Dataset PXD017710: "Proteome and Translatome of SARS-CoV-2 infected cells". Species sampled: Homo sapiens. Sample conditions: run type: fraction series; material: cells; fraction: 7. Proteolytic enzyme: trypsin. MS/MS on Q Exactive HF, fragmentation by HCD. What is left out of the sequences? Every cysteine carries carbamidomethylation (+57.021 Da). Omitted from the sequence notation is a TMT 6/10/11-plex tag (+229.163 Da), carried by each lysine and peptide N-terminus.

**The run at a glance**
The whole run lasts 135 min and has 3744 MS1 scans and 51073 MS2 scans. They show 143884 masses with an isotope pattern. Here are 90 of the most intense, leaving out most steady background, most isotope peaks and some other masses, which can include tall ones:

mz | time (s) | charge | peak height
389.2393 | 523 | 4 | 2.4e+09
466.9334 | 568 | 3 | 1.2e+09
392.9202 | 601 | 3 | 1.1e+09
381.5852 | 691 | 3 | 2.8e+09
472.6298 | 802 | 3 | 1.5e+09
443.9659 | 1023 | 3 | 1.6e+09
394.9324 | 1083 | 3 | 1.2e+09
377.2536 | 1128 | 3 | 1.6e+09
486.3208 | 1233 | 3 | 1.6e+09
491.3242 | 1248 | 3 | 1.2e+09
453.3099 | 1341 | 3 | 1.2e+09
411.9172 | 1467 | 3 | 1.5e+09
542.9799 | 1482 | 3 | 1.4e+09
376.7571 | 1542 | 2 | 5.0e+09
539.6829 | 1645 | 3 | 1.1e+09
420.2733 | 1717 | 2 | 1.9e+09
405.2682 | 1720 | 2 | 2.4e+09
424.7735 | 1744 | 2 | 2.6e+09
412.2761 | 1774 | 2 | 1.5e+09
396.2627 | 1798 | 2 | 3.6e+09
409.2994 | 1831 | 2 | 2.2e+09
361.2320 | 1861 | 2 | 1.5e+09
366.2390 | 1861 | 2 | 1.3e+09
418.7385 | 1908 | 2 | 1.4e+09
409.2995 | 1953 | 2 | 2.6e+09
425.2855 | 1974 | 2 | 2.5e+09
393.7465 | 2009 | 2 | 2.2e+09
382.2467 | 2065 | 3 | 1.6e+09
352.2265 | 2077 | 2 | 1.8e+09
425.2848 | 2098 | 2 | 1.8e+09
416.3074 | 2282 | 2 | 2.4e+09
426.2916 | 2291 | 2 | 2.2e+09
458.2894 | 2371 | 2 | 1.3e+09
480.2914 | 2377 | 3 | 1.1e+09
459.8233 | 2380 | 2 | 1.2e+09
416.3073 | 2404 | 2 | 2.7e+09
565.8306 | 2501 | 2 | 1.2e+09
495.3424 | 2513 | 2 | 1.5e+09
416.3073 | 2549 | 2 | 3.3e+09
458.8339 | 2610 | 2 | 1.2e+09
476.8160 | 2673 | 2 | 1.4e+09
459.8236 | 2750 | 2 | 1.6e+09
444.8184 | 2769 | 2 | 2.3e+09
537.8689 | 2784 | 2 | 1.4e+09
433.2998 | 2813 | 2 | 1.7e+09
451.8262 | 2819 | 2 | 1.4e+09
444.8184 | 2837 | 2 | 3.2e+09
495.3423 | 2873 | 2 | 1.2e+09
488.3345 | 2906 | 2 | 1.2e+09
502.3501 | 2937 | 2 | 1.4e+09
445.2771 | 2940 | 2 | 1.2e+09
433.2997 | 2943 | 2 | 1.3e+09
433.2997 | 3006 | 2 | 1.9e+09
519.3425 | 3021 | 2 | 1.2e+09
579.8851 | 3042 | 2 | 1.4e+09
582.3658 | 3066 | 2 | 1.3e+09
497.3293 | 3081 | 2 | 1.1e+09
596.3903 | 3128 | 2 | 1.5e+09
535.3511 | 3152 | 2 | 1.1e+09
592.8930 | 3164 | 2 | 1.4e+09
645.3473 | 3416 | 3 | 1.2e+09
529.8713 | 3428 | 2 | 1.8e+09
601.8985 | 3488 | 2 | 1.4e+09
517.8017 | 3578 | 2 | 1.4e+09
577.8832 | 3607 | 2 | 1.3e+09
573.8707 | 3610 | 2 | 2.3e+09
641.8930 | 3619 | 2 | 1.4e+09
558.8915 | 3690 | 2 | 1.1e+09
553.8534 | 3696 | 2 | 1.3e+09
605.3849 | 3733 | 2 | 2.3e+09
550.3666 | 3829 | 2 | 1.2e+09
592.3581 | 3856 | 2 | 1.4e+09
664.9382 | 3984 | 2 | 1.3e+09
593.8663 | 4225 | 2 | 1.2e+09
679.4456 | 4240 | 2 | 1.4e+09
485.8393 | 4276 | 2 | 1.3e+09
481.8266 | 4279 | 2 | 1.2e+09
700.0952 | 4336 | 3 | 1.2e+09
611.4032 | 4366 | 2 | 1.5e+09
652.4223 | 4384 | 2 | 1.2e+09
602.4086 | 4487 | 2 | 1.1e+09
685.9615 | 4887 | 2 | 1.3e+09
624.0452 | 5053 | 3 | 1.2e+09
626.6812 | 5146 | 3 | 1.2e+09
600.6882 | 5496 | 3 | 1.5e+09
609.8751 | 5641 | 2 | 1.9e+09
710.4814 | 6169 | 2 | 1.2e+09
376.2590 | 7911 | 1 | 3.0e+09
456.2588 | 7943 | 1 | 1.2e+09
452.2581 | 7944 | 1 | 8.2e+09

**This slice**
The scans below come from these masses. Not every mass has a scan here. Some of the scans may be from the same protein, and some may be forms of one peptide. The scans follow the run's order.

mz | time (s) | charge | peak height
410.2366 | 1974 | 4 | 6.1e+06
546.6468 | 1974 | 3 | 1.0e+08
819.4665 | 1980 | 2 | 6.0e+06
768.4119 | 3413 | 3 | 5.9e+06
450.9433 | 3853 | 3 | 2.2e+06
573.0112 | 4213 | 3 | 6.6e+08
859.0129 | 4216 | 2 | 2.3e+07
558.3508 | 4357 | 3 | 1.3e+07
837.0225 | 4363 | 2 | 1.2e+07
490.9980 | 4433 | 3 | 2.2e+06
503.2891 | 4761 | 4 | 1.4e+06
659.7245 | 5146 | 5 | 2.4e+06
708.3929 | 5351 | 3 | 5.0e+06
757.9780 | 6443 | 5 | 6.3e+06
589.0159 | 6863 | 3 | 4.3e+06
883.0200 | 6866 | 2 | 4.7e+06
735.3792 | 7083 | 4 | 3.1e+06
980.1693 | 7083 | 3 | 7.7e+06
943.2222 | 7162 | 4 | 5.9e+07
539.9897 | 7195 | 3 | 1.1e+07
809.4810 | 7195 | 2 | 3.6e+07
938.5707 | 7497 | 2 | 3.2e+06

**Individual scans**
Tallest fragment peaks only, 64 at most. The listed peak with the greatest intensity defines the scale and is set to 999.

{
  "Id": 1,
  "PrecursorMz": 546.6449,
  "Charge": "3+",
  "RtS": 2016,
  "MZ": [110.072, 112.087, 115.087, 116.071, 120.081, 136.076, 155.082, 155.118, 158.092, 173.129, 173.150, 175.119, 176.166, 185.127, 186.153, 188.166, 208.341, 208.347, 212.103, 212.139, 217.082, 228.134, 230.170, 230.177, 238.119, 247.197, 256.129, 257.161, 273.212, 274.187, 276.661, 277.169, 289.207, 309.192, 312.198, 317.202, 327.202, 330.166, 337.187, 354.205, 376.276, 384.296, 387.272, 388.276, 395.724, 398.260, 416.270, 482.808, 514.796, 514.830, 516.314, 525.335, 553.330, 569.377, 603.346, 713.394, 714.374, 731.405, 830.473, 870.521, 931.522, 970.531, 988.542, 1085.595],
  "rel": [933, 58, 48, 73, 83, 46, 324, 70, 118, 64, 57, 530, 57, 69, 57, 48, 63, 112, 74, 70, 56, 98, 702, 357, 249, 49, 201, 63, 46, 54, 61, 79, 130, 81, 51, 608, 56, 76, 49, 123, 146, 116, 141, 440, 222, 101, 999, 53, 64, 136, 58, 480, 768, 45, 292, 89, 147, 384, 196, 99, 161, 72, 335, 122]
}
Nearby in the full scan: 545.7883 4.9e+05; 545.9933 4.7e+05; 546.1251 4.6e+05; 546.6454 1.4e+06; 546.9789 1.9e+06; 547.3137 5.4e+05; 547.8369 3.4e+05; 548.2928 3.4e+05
Explained peaks: 110.072 [imm(H)], 112.087 [imm(R-NH3)], 155.082 [int PG], 158.092 [y1-NH3], 175.119 [y1], 217.082 [int SE], 228.134 [int VQ], 230.170 [cleaved tag], 238.119 [int PGT-H2O], 256.129 [int PGT], 257.161 [y2-NH3], 274.187 [y2], 277.169 [b3²⁺], 289.207 [a1], 317.202 [b1], 330.166 [int SEL], 354.205 [b5²⁺], 387.272 [y3], 388.276 [a2], 395.724 [b6-H2O²⁺], 398.260 [b2-H2O], 416.270 [b2], 516.314 [y4], 525.335 [a3], 553.330 [b3], 603.346 [y5], 713.394 [y6-H2O], 714.374 [y6-NH3], 731.405 [y6], 830.473 [y7], 931.522 [y8], 970.531 [y9-H2O], 988.542 [y9], 1085.595 [y10]
Call: SVHPGTVQSELVR
Conf.: almost certain, 99%

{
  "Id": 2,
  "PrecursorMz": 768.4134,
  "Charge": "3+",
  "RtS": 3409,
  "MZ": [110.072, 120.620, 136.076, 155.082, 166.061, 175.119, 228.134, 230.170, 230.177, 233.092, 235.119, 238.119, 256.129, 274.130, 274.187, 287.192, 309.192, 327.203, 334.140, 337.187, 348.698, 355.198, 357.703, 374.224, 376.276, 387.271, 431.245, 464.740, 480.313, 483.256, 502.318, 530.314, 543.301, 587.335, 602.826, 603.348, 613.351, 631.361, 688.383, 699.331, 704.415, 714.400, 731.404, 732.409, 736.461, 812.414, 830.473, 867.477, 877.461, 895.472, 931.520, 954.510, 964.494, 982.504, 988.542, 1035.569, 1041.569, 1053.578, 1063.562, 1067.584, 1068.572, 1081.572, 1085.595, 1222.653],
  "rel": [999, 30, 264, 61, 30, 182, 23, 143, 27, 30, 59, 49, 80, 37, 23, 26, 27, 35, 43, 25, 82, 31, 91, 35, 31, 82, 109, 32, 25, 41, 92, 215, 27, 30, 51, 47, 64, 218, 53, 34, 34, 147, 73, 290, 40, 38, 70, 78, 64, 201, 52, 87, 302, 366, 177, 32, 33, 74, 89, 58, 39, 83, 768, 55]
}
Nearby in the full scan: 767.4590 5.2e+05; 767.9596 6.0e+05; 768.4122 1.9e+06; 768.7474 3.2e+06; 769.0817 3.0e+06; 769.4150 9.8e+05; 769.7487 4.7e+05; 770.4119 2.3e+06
Relative to scan 1, the neutral mass is about 665.31 Da heavier. Recurring here: scan 1's y2, y3, y5, y6, y7, y8, y9 and y10. Shifted by that mass: scan 1's b1 to 982.504 (b8 here), b2 to 1081.572 (b9 here).
Explained peaks: 110.072 [imm(H)], 136.076 [imm(Y)], 155.082 [int PG], 175.119 [y1], 228.134 [int VQ], 230.170 [cleaved tag], 235.119 [int HP], 238.119 [int PGT-H2O], 256.129 [int PGT], 274.187 [y2], 287.192 [b1], 355.198 [int PGTV], 374.224 [b2], 387.271 [y3], 431.245 [b3], 483.256 [int PGTVQ], 502.318 [a4], 530.314 [b4], 543.301 [y10²⁺], 602.826 [y11-H2O²⁺], 603.348 [y5], 613.351 [b5-H2O], 631.361 [b5], 704.415 [a6], 714.400 [b6-H2O], 731.404 [y6], 732.409 [b6], 830.473 [y7], 867.477 [a7], 877.461 [b7-H2O], 895.472 [b7], 931.520 [y8], 954.510 [a8], 964.494 [b8-H2O], 982.504 [b8], 988.542 [y9], 1053.578 [a9], 1063.562 [b9-H2O], 1067.584 [y10-H2O], 1068.572 [y10-NH3], 1081.572 [b9], 1085.595 [y10], 1222.653 [y11]
Call: GSGVTTYSVHPGTVQSELVR
Conf.: almost certain, 99%

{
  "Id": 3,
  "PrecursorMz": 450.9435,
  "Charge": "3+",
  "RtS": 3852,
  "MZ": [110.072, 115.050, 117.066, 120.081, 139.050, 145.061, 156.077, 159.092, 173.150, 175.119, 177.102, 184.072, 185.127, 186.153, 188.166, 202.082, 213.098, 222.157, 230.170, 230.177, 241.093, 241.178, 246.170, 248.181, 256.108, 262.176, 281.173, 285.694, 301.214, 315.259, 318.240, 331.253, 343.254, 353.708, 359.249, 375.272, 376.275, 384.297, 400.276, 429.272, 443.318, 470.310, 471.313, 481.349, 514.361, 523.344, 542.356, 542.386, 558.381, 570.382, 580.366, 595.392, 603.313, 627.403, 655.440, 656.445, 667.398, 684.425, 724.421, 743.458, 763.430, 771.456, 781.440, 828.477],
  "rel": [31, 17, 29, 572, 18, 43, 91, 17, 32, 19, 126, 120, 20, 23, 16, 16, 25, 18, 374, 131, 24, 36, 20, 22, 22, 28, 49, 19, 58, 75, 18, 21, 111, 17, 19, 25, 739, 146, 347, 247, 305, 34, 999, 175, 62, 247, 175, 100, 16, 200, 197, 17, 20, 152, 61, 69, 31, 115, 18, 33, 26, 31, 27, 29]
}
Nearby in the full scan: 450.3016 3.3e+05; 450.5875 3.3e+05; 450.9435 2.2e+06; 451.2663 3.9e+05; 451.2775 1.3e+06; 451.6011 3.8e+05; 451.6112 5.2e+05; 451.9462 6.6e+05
Explained peaks: 115.050 [int GG], 117.066 [int GS-CO], 120.081 [imm(F)], 145.061 [int GS], 184.072 [int GGS-H2O], 202.082 [int GGS], 230.170 [cleaved tag], 262.176 [y2²⁺], 315.259 [a1], 343.254 [b1], 353.708 [y5-H2O²⁺], 359.249 [y1-NH3], 376.275 [y1], 400.276 [b2], 443.318 [a3], 471.313 [b3], 523.344 [y2], 542.386 [a4], 570.382 [b4], 580.366 [y3], 627.403 [b5], 667.398 [y4], 684.425 [b6], 724.421 [y5], 743.458 [a7], 763.430 [y6-H2O], 771.456 [b7], 781.440 [y6], 828.477 [b8]
Call: LGAVGGSGFK
Conf.: almost certain, 99%

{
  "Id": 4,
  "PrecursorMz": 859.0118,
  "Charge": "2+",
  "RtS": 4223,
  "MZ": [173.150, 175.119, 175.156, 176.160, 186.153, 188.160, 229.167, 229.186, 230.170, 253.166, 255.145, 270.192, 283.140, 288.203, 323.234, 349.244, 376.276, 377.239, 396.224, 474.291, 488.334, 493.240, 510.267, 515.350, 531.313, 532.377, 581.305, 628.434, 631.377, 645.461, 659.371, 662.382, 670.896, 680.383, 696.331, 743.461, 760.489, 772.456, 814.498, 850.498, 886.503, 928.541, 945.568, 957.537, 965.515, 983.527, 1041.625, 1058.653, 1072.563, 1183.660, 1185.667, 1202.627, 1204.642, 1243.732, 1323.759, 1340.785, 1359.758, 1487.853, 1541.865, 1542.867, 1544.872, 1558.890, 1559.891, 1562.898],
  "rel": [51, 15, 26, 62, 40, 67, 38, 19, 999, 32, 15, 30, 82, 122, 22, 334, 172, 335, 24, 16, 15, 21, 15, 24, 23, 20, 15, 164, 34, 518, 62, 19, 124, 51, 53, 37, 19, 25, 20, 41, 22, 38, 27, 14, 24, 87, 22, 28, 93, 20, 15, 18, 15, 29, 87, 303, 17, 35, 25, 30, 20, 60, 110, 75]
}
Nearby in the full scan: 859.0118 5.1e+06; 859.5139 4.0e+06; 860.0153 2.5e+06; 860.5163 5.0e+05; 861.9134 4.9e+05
Explained peaks: 230.170 [cleaved tag], 270.192 [int LR], 283.140 [int PGQ], 349.244 [a1], 376.276 [y1], 377.239 [b1], 396.224 [int PGQL], 474.291 [b2], 510.267 [int PGQLN], 515.350 [y2-NH3], 531.313 [b3], 532.377 [y2], 581.305 [int PGQLNA], 628.434 [y3-NH3], 631.377 [a4], 645.461 [y3], 659.371 [b4], 670.896 [y10²⁺], 743.461 [y4-NH3], 760.489 [y4], 772.456 [b5], 814.498 [y5-NH3], 850.498 [parent-NH3²⁺], 886.503 [b6], 928.541 [y6-NH3], 945.568 [y6], 957.537 [b7], 1041.625 [y7-NH3], 1058.653 [y7], 1072.563 [b8], 1243.732 [y9], 1340.785 [y10]
Call: FPGQLNADLRK
Conf.: almost certain, 99%

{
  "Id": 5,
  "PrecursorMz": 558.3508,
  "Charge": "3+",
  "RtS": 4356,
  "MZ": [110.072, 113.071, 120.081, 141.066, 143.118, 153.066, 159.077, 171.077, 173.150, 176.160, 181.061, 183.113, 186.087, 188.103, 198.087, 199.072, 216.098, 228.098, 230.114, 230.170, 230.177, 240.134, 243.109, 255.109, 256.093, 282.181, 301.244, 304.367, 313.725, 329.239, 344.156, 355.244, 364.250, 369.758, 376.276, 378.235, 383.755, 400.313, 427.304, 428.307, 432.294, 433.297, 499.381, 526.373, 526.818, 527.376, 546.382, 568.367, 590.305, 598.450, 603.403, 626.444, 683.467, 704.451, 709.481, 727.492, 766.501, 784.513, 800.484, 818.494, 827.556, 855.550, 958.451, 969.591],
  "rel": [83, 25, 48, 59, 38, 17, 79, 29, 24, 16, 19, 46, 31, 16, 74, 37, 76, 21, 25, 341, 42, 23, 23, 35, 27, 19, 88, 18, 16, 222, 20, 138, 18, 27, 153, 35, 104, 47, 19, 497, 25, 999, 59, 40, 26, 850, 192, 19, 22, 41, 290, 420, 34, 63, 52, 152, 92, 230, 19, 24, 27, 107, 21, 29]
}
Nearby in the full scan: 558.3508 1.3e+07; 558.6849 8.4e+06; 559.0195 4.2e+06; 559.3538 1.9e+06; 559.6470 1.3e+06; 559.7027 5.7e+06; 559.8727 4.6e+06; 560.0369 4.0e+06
Explained peaks: 141.066 [int TG-H2O], 159.077 [int TG], 186.087 [int AN], 188.103 [int NT-CO], 198.087 [int NT-H2O], 216.098 [int NT], 230.114 [int TGA], 230.170 [cleaved tag], 243.109 [int GAN], 301.244 [a1], 329.239 [b1], 344.156 [int TGAN], 376.276 [y1], 400.313 [a2], 428.307 [b2], 433.297 [y2], 499.381 [a3], 527.376 [b3], 546.382 [y3], 598.450 [a4], 603.403 [y4], 626.444 [b4], 704.451 [y5], 709.481 [b5-H2O], 727.492 [b5], 766.501 [b6-H2O], 784.513 [b6], 800.484 [y6-H2O], 818.494 [y6], 827.556 [a7], 855.550 [b7], 969.591 [b8]
Call: VVVVTGANTGIGK
Conf.: almost certain, 99%

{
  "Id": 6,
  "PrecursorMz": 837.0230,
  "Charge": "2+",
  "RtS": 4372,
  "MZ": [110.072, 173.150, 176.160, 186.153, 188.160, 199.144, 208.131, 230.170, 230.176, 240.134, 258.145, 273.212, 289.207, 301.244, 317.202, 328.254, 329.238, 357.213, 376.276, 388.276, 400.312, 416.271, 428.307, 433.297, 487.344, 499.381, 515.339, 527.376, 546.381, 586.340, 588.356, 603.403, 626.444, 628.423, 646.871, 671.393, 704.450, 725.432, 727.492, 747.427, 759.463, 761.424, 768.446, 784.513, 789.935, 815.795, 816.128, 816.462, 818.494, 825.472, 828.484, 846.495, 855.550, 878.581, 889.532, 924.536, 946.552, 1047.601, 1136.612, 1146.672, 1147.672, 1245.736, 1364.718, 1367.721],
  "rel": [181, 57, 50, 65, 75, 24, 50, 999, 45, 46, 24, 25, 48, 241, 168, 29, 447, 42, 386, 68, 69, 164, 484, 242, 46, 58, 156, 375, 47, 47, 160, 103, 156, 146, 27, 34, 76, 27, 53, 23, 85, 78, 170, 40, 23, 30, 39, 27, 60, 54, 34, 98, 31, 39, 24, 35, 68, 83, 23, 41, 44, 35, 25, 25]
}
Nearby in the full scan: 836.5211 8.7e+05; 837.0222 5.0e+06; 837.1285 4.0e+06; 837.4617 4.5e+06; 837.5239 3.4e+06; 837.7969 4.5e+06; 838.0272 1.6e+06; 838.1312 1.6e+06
Same neutral mass as scan 5, in a different charge state and at about the same time. Recurring here: scan 5's b6, b7, y1, y2, y3, y4, y5 and y6.
Explained peaks: 199.144 [int VV], 230.170 [cleaved tag], 240.134 [int VTG-H2O], 258.145 [int VTG], 301.244 [a1], 329.238 [b1], 357.213 [int VVTG], 376.276 [y1], 400.312 [a2], 416.271 [y2-NH3], 428.307 [b2], 433.297 [y2], 499.381 [a3], 527.376 [b3], 546.381 [y3], 603.403 [y4], 626.444 [b4], 704.450 [y5], 727.492 [b5], 784.513 [b6], 818.494 [y6], 855.550 [b7], 889.532 [y7], 946.552 [y8], 1047.601 [y9], 1146.672 [y10], 1147.672 [y10 isotope], 1245.736 [y11]
Call: VVVVTGANTGIGK
Conf.: almost certain, 99%

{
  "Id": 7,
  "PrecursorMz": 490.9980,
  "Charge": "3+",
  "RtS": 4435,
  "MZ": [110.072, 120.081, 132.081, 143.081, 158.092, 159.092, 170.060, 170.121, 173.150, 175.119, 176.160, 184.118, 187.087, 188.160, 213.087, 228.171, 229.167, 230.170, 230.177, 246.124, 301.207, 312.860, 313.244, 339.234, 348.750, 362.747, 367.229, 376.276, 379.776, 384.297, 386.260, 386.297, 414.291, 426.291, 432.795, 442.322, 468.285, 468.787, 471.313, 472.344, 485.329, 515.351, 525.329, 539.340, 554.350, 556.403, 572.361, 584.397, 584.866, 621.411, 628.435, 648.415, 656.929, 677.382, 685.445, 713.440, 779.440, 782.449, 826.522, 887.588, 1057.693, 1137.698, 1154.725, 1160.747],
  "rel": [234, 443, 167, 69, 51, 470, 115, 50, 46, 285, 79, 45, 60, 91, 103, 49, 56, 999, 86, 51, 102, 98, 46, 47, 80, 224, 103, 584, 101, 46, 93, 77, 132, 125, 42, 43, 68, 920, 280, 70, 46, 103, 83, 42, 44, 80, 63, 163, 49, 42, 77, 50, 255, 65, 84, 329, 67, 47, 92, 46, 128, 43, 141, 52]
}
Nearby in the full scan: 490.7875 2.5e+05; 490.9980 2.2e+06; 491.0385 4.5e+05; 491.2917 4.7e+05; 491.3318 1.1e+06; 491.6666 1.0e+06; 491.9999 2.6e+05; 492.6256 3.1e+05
Explained peaks: 230.170 [cleaved tag], 301.207 [b1], 376.276 [y1], 386.297 [a2], 414.291 [b2], 515.351 [y2-NH3], 628.435 [y3-NH3], 826.522 [b6], 1057.693 [y7]
Call: ALVLAQ(+0.98)IRK
Conf.: about even, 40%
Runners-up: ALVALQ(+0.98)IRK - less likely, 5%
Two adjacent residues could be the other way round.

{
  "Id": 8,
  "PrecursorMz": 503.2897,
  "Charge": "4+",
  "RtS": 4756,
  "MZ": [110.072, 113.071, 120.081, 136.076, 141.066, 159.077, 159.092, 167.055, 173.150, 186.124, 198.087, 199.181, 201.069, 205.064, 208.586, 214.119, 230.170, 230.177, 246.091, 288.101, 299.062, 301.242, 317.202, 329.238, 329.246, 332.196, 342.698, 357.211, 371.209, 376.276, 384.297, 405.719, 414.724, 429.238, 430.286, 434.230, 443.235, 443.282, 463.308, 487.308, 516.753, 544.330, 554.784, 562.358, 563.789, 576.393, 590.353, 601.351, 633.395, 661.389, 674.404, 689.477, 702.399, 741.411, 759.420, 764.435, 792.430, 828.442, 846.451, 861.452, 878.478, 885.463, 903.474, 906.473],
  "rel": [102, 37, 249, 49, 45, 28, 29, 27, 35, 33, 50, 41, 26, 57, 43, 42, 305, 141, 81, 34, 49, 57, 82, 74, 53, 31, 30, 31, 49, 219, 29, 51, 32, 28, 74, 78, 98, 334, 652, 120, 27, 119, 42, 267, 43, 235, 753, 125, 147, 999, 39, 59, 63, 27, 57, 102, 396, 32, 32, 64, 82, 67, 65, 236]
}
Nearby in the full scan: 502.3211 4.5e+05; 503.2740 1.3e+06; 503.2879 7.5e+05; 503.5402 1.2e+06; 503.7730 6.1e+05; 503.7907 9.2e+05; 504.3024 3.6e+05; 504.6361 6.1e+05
Explained peaks: 230.170 [cleaved tag], 317.202 [b1], 376.276 [y1], 430.286 [b2], 463.308 [y2], 487.308 [b3], 544.330 [b4], 576.393 [y3], 601.351 [b5], 674.404 [a6], 689.477 [y4], 702.399 [b6], 741.411 [b7-H2O], 759.420 [b7], 828.442 [b8-H2O], 846.451 [b8], 885.463 [b9-H2O], 903.474 [b9]
Call: SLGGGTGSGM(+15.99)GTLLISK
Conf.: about even, 55%
Runners-up: SLGGGTGSGM(+15.99)GTLLLSK - about even, 40%
I/L variants: identical fragment masses.

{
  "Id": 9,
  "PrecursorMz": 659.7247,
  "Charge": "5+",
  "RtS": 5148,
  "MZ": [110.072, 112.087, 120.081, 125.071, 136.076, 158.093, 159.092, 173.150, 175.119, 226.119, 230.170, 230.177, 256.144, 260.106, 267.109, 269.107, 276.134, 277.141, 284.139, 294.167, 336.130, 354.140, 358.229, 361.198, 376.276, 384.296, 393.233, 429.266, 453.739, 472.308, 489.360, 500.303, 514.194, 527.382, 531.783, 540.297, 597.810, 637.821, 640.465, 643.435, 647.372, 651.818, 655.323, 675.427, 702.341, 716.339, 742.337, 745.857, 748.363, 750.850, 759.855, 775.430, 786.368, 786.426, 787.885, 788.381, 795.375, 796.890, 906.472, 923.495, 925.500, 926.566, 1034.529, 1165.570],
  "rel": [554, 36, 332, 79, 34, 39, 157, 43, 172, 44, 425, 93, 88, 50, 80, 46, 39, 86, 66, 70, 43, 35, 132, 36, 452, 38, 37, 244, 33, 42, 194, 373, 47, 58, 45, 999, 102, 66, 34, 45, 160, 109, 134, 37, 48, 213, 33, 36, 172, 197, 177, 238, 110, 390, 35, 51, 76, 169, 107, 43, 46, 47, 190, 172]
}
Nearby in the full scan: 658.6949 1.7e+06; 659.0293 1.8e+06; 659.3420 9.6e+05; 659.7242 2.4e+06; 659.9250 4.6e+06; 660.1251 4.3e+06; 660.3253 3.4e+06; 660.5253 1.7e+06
Explained peaks: 110.072 [imm(H)], 112.087 [imm(R-NH3)], 120.081 [imm(F)], 158.093 [y1-NH3], 159.092 [imm(W)], 175.119 [y1], 226.119 [int PQ], 230.170 [cleaved tag], 256.144 [int PW-CO], 260.106 [int QM], 267.109 [int HE], 269.107 [int MH], 276.134 [int FQ], 284.139 [int PW], 294.167 [int HR], 336.130 [int HES-H2O], 354.140 [int HES], 358.229 [b1], 361.198 [y2], 429.266 [b2], 472.308 [a3], 500.303 [b3], 514.194 [int PWDD], 531.783 [y8-NH3²⁺], 540.297 [y8²⁺], 597.810 [y9²⁺], 647.372 [b4], 651.818 [b9²⁺], 655.323 [y10²⁺], 716.339 [b10²⁺], 748.363 [y11²⁺], 750.850 [b11-H2O²⁺], 759.855 [b11²⁺], 775.430 [b5], 786.368 [b12-H2O²⁺], 786.426 [y6], 787.885 [y12-H2O²⁺], 788.381 [y12-NH3²⁺], 795.375 [b12²⁺], 796.890 [y12²⁺], 906.472 [b6], 925.500 [y7-NH3], 1034.529 [b7], 1165.570 [b8]
Call: QAAFQMQMHESALPWDDHRPQVTWR
Conf.: almost certain, 99%

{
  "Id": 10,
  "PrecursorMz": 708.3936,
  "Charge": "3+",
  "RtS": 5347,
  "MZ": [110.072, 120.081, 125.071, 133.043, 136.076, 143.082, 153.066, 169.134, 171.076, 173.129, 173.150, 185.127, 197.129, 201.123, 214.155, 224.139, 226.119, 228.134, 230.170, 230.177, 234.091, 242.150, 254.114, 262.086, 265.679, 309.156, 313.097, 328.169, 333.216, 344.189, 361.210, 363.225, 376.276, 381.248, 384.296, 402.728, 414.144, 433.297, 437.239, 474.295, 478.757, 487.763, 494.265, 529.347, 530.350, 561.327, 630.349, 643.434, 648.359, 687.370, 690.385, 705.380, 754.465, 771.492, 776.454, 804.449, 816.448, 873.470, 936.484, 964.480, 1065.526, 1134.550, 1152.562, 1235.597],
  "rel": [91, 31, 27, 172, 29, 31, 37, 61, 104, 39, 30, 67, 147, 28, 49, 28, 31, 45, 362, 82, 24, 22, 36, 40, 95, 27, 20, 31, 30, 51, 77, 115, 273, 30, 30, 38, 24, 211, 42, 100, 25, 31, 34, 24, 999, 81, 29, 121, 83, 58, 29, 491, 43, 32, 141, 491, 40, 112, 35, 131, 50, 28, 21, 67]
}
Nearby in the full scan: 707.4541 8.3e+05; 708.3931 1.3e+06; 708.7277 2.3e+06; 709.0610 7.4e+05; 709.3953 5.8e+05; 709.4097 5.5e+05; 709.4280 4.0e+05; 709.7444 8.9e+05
Explained peaks: 133.043 [imm(C(cam))], 173.129 [int LS-CO], 201.123 [int LS], 214.155 [int QL-CO], 228.134 [int VQ], 230.170 [cleaved tag], 234.091 [int CT-CO], 242.150 [int QL], 262.086 [int CT], 265.679 [y3²⁺], 333.216 [a1], 361.210 [b1], 376.276 [y1], 433.297 [y2], 474.295 [b2], 530.350 [y3], 561.327 [b3], 630.349 [b4-H2O], 643.434 [y4], 648.359 [b4], 687.370 [b5-H2O], 705.380 [b5], 754.465 [y5-NH3], 771.492 [y5], 776.454 [a6], 804.449 [b6], 873.470 [y15-NH3²⁺], 936.484 [a7], 964.480 [b7], 1065.526 [b8], 1134.550 [b9-H2O], 1152.562 [b9], 1235.597 [b10-H2O]
Call: MLSSGVCTSTVQLPGK
Conf.: almost certain, 99%

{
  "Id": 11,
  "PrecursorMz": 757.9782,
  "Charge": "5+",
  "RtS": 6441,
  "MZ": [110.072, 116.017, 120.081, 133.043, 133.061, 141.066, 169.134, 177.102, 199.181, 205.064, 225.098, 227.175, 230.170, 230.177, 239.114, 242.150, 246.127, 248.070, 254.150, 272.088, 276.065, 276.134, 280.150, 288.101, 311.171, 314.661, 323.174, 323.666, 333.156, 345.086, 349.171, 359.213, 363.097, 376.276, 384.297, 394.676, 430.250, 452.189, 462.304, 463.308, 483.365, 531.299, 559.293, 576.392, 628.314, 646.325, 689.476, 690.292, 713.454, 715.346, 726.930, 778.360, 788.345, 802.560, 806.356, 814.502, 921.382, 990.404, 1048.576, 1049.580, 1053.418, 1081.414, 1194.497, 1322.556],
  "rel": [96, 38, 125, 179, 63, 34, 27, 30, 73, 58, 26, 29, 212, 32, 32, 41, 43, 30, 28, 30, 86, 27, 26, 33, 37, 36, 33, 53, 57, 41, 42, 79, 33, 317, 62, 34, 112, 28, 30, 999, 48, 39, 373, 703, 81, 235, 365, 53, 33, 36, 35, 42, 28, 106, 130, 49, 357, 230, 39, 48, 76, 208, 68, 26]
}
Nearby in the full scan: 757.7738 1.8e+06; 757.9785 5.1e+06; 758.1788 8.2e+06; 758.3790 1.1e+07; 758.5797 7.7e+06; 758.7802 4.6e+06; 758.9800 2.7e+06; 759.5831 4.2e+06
Explained peaks: 110.072 [imm(H)], 120.081 [imm(F)], 133.043 [imm(C(cam))], 199.181 [int LL-CO], 205.064 [int GM(+15.99)], 225.098 [int HS], 227.175 [int LL], 230.170 [cleaved tag], 239.114 [int TH], 242.150 [int LQ], 248.070 [int SC], 276.065 [int CD], 276.134 [int FQ], 333.156 [int QGF], 345.086 [int SCD-H2O], 359.213 [b1], 363.097 [int SCD], 376.276 [y1], 430.250 [b2], 463.308 [y2], 531.299 [a3], 559.293 [b3], 576.392 [y3], 628.314 [b4-H2O], 646.325 [b4], 689.476 [y4], 778.360 [a5], 788.345 [b5-H2O], 802.560 [y5], 806.356 [b5], 921.382 [b6], 1053.418 [a7], 1081.414 [b7], 1194.497 [b8], 1322.556 [b9]
Call: EAESCDCLQGFQLTHSLGGGTGSGM(+15.99)GTLLISK
Conf.: more likely than not, 65%
Runners-up: EAESCDCLQGFQLTHSLGGGTGSGM(+15.99)GTLLLSK - less likely, 25%
I/L variants: identical fragment masses.

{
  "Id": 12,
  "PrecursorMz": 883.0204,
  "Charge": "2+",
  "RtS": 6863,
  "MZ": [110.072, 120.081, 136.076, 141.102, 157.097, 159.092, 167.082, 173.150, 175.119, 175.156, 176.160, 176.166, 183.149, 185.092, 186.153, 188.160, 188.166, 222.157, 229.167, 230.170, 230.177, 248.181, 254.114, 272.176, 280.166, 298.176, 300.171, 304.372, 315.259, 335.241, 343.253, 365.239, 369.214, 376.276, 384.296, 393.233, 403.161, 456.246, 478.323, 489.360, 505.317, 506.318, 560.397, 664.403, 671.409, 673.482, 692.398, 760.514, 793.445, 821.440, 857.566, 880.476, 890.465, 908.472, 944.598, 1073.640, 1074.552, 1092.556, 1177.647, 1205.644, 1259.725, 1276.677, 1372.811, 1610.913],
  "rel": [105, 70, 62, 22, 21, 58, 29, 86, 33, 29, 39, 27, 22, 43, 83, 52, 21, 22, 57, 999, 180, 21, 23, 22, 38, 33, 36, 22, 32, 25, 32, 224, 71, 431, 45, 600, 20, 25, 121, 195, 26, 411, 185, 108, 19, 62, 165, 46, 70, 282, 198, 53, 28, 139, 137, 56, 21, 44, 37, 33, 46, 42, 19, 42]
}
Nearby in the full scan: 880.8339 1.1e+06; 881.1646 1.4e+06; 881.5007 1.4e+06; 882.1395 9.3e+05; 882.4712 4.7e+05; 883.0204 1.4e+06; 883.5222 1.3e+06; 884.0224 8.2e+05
Explained peaks: 136.076 [imm(Y)], 157.097 [int SP-CO], 159.092 [imm(W)], 167.082 [int SP-H2O], 185.092 [int SP], 230.170 [cleaved tag], 272.176 [int LW-CO], 280.166 [int PSL-H2O], 298.176 [int PSL], 300.171 [int LW], 365.239 [a1], 369.214 [int PSLA], 376.276 [y1], 393.233 [b1], 403.161 [int WES], 478.323 [a2], 489.360 [y2], 506.318 [b2], 560.397 [y3], 664.403 [a3], 673.482 [y4], 692.398 [b3], 760.514 [y5], 793.445 [a4], 821.440 [b4], 857.566 [y6], 880.476 [a5], 890.465 [b5-H2O], 908.472 [b5], 944.598 [y7], 1073.640 [y8], 1074.552 [b7-H2O], 1092.556 [b7], 1177.647 [a8], 1205.644 [b8], 1259.725 [y9], 1276.677 [b9], 1372.811 [y10]
Call: YLWESPSLAIK
Conf.: almost certain, 99%

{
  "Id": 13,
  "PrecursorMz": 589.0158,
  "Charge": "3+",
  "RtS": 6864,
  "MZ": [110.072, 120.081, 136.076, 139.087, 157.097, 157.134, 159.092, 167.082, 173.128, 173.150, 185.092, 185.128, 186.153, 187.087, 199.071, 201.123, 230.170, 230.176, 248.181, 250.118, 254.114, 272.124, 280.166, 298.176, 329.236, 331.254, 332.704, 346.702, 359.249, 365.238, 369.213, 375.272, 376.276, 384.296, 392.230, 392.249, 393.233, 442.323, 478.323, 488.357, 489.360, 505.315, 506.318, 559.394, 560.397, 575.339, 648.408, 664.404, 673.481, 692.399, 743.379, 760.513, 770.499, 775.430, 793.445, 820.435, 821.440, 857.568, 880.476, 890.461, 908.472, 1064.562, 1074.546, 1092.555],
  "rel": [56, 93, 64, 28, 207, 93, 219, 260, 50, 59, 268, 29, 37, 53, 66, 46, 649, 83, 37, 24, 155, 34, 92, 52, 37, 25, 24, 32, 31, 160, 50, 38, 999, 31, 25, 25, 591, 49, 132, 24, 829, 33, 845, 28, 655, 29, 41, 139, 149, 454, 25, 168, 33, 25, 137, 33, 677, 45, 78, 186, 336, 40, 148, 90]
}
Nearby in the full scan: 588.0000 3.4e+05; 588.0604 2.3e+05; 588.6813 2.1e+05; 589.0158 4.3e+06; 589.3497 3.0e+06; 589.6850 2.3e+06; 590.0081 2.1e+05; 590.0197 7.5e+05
The same neutral mass as scan 12, in a different charge state and at about the same time. Shared peaks include that scan's b5, b7, y1, y2, y3, y4, y5 and y6.
Explained peaks: 136.076 [imm(Y)], 157.097 [int SP-CO], 157.134 [int LA-CO], 159.092 [imm(W)], 167.082 [int SP-H2O], 173.128 [int SL-CO], 185.092 [int SP], 185.128 [int LA], 201.123 [int SL], 230.170 [cleaved tag], 254.114 [int SPS-H2O], 272.124 [int SPS], 280.166 [int PSL-H2O], 298.176 [int PSL], 359.249 [y1-NH3], 365.238 [a1], 369.213 [int PSLA], 376.276 [y1], 393.233 [b1], 478.323 [a2], 489.360 [y2], 506.318 [b2], 560.397 [y3], 664.404 [a3], 673.481 [y4], 692.399 [b3], 760.513 [y5], 793.445 [a4], 821.440 [b4], 857.568 [y6], 880.476 [a5], 890.461 [b5-H2O], 908.472 [b5], 1064.562 [a7], 1074.546 [b7-H2O], 1092.555 [b7]
Call: YLWESPSLAIK
Conf.: almost certain, 99%

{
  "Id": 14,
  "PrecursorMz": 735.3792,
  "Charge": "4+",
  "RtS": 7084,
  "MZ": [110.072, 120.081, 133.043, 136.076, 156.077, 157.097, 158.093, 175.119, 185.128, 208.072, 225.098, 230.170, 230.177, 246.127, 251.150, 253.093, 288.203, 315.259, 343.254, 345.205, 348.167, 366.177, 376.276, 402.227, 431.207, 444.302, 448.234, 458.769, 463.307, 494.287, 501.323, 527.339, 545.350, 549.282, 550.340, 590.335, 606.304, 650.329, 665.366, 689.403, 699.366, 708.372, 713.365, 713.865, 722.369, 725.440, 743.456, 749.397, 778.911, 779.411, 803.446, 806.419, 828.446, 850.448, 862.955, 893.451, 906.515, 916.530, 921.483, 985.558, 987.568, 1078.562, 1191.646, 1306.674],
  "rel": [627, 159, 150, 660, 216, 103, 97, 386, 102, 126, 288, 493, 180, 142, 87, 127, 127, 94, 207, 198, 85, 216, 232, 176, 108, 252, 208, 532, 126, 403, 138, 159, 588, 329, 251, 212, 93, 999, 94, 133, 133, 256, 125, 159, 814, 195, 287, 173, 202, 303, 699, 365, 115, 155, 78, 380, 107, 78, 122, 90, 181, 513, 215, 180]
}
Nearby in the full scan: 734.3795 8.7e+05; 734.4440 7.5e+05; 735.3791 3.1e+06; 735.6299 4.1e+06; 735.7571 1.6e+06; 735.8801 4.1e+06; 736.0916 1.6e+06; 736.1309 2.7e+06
Explained peaks: 110.072 [imm(H)], 133.043 [imm(C(cam))], 136.076 [imm(Y)], 157.097 [int GV], 158.093 [y1-NH3], 175.119 [y1], 225.098 [int N(+0.98)H-CO], 230.170 [cleaved tag], 251.150 [int HL], 253.093 [int N(+0.98)H], 288.203 [y2], 315.259 [a1], 343.254 [b1], 366.177 [int LN(+0.98)H], 431.207 [y3-NH3], 444.302 [b2], 448.234 [y3], 527.339 [b3-H2O], 545.350 [b3], 549.282 [y4], 650.329 [y5], 713.365 [b11-H2O²⁺], 713.865 [b11-H2O²⁺ isotope], 722.369 [b11²⁺], 725.440 [b5-H2O], 743.456 [b5], 749.397 [y6], 778.911 [b12²⁺], 779.411 [b12²⁺ isotope], 806.419 [y7], 828.446 [b13²⁺], 862.955 [b14-H2O²⁺], 893.451 [y8], 906.515 [b6], 1078.562 [b8], 1191.646 [b9], 1306.674 [b10]
Call: LTTPTYGDLN(+0.98)HLVSATMSGVTTCLR
Conf.: almost certain, 98%

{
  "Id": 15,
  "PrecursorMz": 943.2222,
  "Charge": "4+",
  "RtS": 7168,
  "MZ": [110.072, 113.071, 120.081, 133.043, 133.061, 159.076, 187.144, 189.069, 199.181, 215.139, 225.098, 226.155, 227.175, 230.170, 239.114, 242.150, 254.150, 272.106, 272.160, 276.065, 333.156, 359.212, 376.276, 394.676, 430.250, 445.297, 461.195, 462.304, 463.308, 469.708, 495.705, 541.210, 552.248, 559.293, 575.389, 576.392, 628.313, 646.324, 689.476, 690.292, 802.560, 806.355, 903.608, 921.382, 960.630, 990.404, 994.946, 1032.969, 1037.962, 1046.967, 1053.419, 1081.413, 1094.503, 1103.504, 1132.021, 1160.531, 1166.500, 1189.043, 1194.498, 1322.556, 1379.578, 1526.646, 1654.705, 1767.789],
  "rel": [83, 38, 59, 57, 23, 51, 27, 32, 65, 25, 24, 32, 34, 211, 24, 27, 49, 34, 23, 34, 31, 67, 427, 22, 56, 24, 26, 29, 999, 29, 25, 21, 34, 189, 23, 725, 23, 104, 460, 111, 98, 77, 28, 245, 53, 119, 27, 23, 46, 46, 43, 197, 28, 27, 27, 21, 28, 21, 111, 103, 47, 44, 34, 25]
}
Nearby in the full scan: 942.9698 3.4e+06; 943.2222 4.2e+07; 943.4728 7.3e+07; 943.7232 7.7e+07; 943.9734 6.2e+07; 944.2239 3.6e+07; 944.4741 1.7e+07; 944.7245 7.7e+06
Explained peaks: 110.072 [imm(H)], 120.081 [imm(F)], 133.043 [imm(C(cam))], 159.076 [int GT], 187.144 [int LT-CO], 189.069 [int GM], 199.181 [int LL-CO], 215.139 [int LT], 225.098 [int HS], 227.175 [int LL], 230.170 [cleaved tag], 239.114 [int TH], 242.150 [int LQ], 254.150 [int GTL-H2O], 272.160 [int GTL], 276.065 [int CD], 333.156 [int QGF], 359.212 [b1], 376.276 [y1], 430.250 [b2], 445.297 [y2-H2O], 463.308 [y2], 559.293 [b3], 576.392 [y3], 628.313 [b4-H2O], 646.324 [b4], 689.476 [y4], 802.560 [y5], 806.355 [b5], 903.608 [y6], 921.382 [b6], 960.630 [y7], 994.946 [b15-NH3²⁺], 1037.962 [b16-H2O²⁺], 1046.967 [b16²⁺], 1053.419 [a7], 1081.413 [b7], 1094.503 [b17-H2O²⁺], 1103.504 [b17²⁺], 1132.021 [b18²⁺], 1160.531 [b19²⁺], 1166.500 [a8], 1189.043 [b20²⁺], 1194.498 [b8], 1322.556 [b9], 1379.578 [b10], 1526.646 [b11], 1654.705 [b12], 1767.789 [b13]
Call: EAESCDCLQGFQLTHSLGGGTGSGMGTLLISK
Conf.: more likely than not, 70%
Runners-up: EAESCDCLQGFQLTHSLGGGTGSGMGTLLLSK - less likely, 25%
I/L variants: identical fragment masses.

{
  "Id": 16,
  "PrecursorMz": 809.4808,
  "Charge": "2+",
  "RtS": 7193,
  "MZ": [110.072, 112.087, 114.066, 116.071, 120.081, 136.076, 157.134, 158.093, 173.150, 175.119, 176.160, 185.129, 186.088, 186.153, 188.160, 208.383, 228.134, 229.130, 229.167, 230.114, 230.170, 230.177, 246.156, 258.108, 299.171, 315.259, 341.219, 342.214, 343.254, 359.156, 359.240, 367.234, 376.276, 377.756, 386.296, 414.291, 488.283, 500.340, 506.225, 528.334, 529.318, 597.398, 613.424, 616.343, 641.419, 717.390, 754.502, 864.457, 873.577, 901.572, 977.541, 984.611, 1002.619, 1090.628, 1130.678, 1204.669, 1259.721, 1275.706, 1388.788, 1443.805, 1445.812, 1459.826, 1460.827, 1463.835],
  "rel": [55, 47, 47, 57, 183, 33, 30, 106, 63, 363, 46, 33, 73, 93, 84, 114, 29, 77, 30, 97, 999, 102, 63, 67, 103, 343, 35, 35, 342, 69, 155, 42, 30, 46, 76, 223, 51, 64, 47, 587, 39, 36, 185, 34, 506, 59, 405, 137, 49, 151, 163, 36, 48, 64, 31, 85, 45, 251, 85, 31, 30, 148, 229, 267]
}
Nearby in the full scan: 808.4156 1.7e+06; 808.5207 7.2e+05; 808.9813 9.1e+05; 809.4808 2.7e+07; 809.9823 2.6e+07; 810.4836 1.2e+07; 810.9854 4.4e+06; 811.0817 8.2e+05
Explained peaks: 112.087 [imm(R-NH3)], 120.081 [imm(F)], 157.134 [int LA-CO], 158.093 [y1-NH3], 175.119 [y1], 185.129 [int LA], 186.088 [int AN], 228.134 [int NI], 229.130 [y2-NH3], 230.114 [int TQ], 230.170 [cleaved tag], 246.156 [y2], 258.108 [int QE], 299.171 [int ANI], 315.259 [a1], 341.219 [int NIL], 342.214 [y3-NH3], 343.254 [b1], 359.156 [int TQE], 359.240 [y3], 386.296 [a2], 414.291 [b2], 488.283 [y4], 500.340 [a3], 506.225 [int FTQE], 528.334 [b3], 613.424 [a4], 616.343 [y5], 641.419 [b4], 717.390 [y6], 754.502 [b5], 864.457 [y7], 873.577 [a6], 901.572 [b6], 977.541 [y8], 984.611 [b7-H2O], 1002.619 [b7], 1090.628 [y9], 1130.678 [b8], 1204.669 [y10], 1259.721 [b9], 1275.706 [y11]
Call: LANILFTQELAR
Conf.: almost certain, 99%

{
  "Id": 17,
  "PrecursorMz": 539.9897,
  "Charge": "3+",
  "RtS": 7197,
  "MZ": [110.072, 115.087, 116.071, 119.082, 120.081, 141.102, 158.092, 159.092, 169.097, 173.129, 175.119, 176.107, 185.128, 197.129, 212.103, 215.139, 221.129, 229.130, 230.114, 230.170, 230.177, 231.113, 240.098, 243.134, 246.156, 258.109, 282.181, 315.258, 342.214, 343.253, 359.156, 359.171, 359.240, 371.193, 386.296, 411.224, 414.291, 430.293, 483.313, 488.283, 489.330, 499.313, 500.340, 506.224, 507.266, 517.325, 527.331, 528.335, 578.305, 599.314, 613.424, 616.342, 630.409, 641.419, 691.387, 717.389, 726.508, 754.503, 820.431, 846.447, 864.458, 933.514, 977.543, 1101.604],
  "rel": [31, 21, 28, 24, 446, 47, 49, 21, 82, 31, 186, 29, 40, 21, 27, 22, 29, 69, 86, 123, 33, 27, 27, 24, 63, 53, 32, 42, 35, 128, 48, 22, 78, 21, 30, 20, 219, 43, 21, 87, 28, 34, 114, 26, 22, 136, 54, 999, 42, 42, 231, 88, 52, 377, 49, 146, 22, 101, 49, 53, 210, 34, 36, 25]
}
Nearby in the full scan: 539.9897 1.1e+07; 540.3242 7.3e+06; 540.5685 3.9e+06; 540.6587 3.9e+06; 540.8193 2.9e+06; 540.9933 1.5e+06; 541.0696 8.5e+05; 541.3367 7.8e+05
The same neutral mass as scan 16, in a different charge state and at about the same time. Recurring here: scan 16's y1, y2, y3, y4, y5, y6, y7 and y8.
Explained peaks: 120.081 [imm(F)], 158.092 [y1-NH3], 175.119 [y1], 185.128 [int LA], 212.103 [int TQ-H2O], 215.139 [int EL-CO], 229.130 [y2-NH3], 230.114 [int TQ], 230.170 [cleaved tag], 240.098 [int QE-H2O], 243.134 [int EL], 246.156 [y2], 258.109 [int QE], 315.258 [a1], 342.214 [y3-NH3], 343.253 [b1], 359.156 [int TQE], 359.240 [y3], 371.193 [int QEL], 386.296 [a2], 414.291 [b2], 488.283 [y4], 500.340 [a3], 506.224 [int FTQE], 528.335 [b3], 599.314 [y5-NH3], 613.424 [a4], 616.342 [y5], 641.419 [b4], 717.389 [y6], 726.508 [a5], 754.503 [b5], 846.447 [y7-H2O], 864.458 [y7], 977.543 [y8]
Call: LANILFTQELAR
Conf.: almost certain, 99%

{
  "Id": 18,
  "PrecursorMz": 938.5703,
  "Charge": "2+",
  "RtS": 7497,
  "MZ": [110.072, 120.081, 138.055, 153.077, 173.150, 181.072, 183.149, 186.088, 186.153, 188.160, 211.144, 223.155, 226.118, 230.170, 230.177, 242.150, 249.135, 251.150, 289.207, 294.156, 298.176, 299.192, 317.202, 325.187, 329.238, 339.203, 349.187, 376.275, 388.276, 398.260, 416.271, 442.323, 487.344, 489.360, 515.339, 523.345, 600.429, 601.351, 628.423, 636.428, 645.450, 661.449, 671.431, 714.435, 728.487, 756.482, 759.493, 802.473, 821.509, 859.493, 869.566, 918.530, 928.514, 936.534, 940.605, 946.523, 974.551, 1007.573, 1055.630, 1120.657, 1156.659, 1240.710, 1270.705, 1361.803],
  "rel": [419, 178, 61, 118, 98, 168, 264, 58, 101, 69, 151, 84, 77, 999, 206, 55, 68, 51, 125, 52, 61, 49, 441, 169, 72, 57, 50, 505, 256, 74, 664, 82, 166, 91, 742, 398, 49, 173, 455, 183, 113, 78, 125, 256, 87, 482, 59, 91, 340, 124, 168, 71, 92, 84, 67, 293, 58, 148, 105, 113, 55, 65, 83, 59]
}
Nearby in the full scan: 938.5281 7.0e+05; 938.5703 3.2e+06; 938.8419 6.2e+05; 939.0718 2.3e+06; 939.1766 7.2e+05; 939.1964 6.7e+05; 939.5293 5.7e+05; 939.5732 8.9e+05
Explained peaks: 120.081 [imm(F)], 186.088 [int GQ], 230.170 [cleaved tag], 242.150 [int LQ], 289.207 [a1], 317.202 [b1], 376.275 [y1], 388.276 [a2], 398.260 [b2-H2O], 416.271 [b2], 487.344 [a3], 515.339 [b3], 523.345 [y2], 600.429 [a4], 628.423 [b4], 636.428 [y3], 728.487 [a5], 756.482 [b5], 821.509 [y5], 869.566 [b6], 918.530 [y6-H2O], 936.534 [y6], 940.605 [b7], 1007.573 [y7], 1055.630 [b8], 1120.657 [y8], 1240.710 [b10], 1361.803 [y10]
Call: SVVLQLADGQIFK
Conf.: almost certain, 99%

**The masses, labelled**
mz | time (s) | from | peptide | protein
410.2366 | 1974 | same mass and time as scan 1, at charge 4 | SVHPGTVQSELVR | RDH11
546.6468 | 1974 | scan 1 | SVHPGTVQSELVR | RDH11
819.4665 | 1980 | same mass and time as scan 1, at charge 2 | SVHPGTVQSELVR | RDH11
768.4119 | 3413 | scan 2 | GSGVTTYSVHPGTVQSELVR | RDH11
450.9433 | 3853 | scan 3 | LGAVGGSGFK | ELP1
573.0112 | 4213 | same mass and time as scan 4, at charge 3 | FPGQLNADLRK | TUBB4B (or a close relative)
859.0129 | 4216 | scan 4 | FPGQLNADLRK | TUBB4B (or a close relative)
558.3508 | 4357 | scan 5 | VVVVTGANTGIGK | RDH11
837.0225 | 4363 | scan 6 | VVVVTGANTGIGK | RDH11
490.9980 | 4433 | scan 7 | ALVLAQ(+0.98)IRK (only a guess) | ELP1, if the peptide is right
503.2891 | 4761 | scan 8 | SLGGGTGSGM(+15.99)GTLLISK (I or L uncertain) | TUBB4B (or a close relative)
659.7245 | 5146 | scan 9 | QAAFQMQMHESALPWDDHRPQVTWR | ELP1
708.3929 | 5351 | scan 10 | MLSSGVCTSTVQLPGK | RDH11
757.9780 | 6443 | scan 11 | EAESCDCLQGFQLTHSLGGGTGSGM(+15.99)GTLLISK (I or L uncertain) | TUBB4B (or a close relative)
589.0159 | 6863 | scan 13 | YLWESPSLAIK | ELP1
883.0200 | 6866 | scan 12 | YLWESPSLAIK | ELP1
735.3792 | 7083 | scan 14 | LTTPTYGDLN(+0.98)HLVSATMSGVTTCLR | TUBB4B (or a close relative)
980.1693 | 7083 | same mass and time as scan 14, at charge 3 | LTTPTYGDLN(+0.98)HLVSATMSGVTTCLR | TUBB4B (or a close relative)
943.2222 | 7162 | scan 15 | EAESCDCLQGFQLTHSLGGGTGSGMGTLLISK (I or L uncertain) | TUBB4B (or a close relative)
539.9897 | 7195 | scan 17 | LANILFTQELAR | RDH11
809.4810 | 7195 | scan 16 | LANILFTQELAR | RDH11
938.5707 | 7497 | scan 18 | SVVLQLADGQIFK | ELP1

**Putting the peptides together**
- Scans 1, 2, 5, 6, 10, 16 and 17: 5 peptides of Retinol dehydrogenase 11 (RDH11, Q8TC12). These scans cover residues 27-55, 207-218 and 222-241 of its 318 residues.
- Scans 3, 9, 12, 13 and 18: 4 peptides of Elongator complex protein 1 (ELP1, O95163). These scans cover residues 177-201, 465-474 and 568-591 of its 1332 residues. Scan 7 may belong here too.
- Scans 4, 8, 11, 14 and 15: 4 peptides of Tubulin beta-4B chain (TUBB4B, P68371). These scans cover residues 123-154 and 217-252 of its 445 residues. Each could also come from a close relative.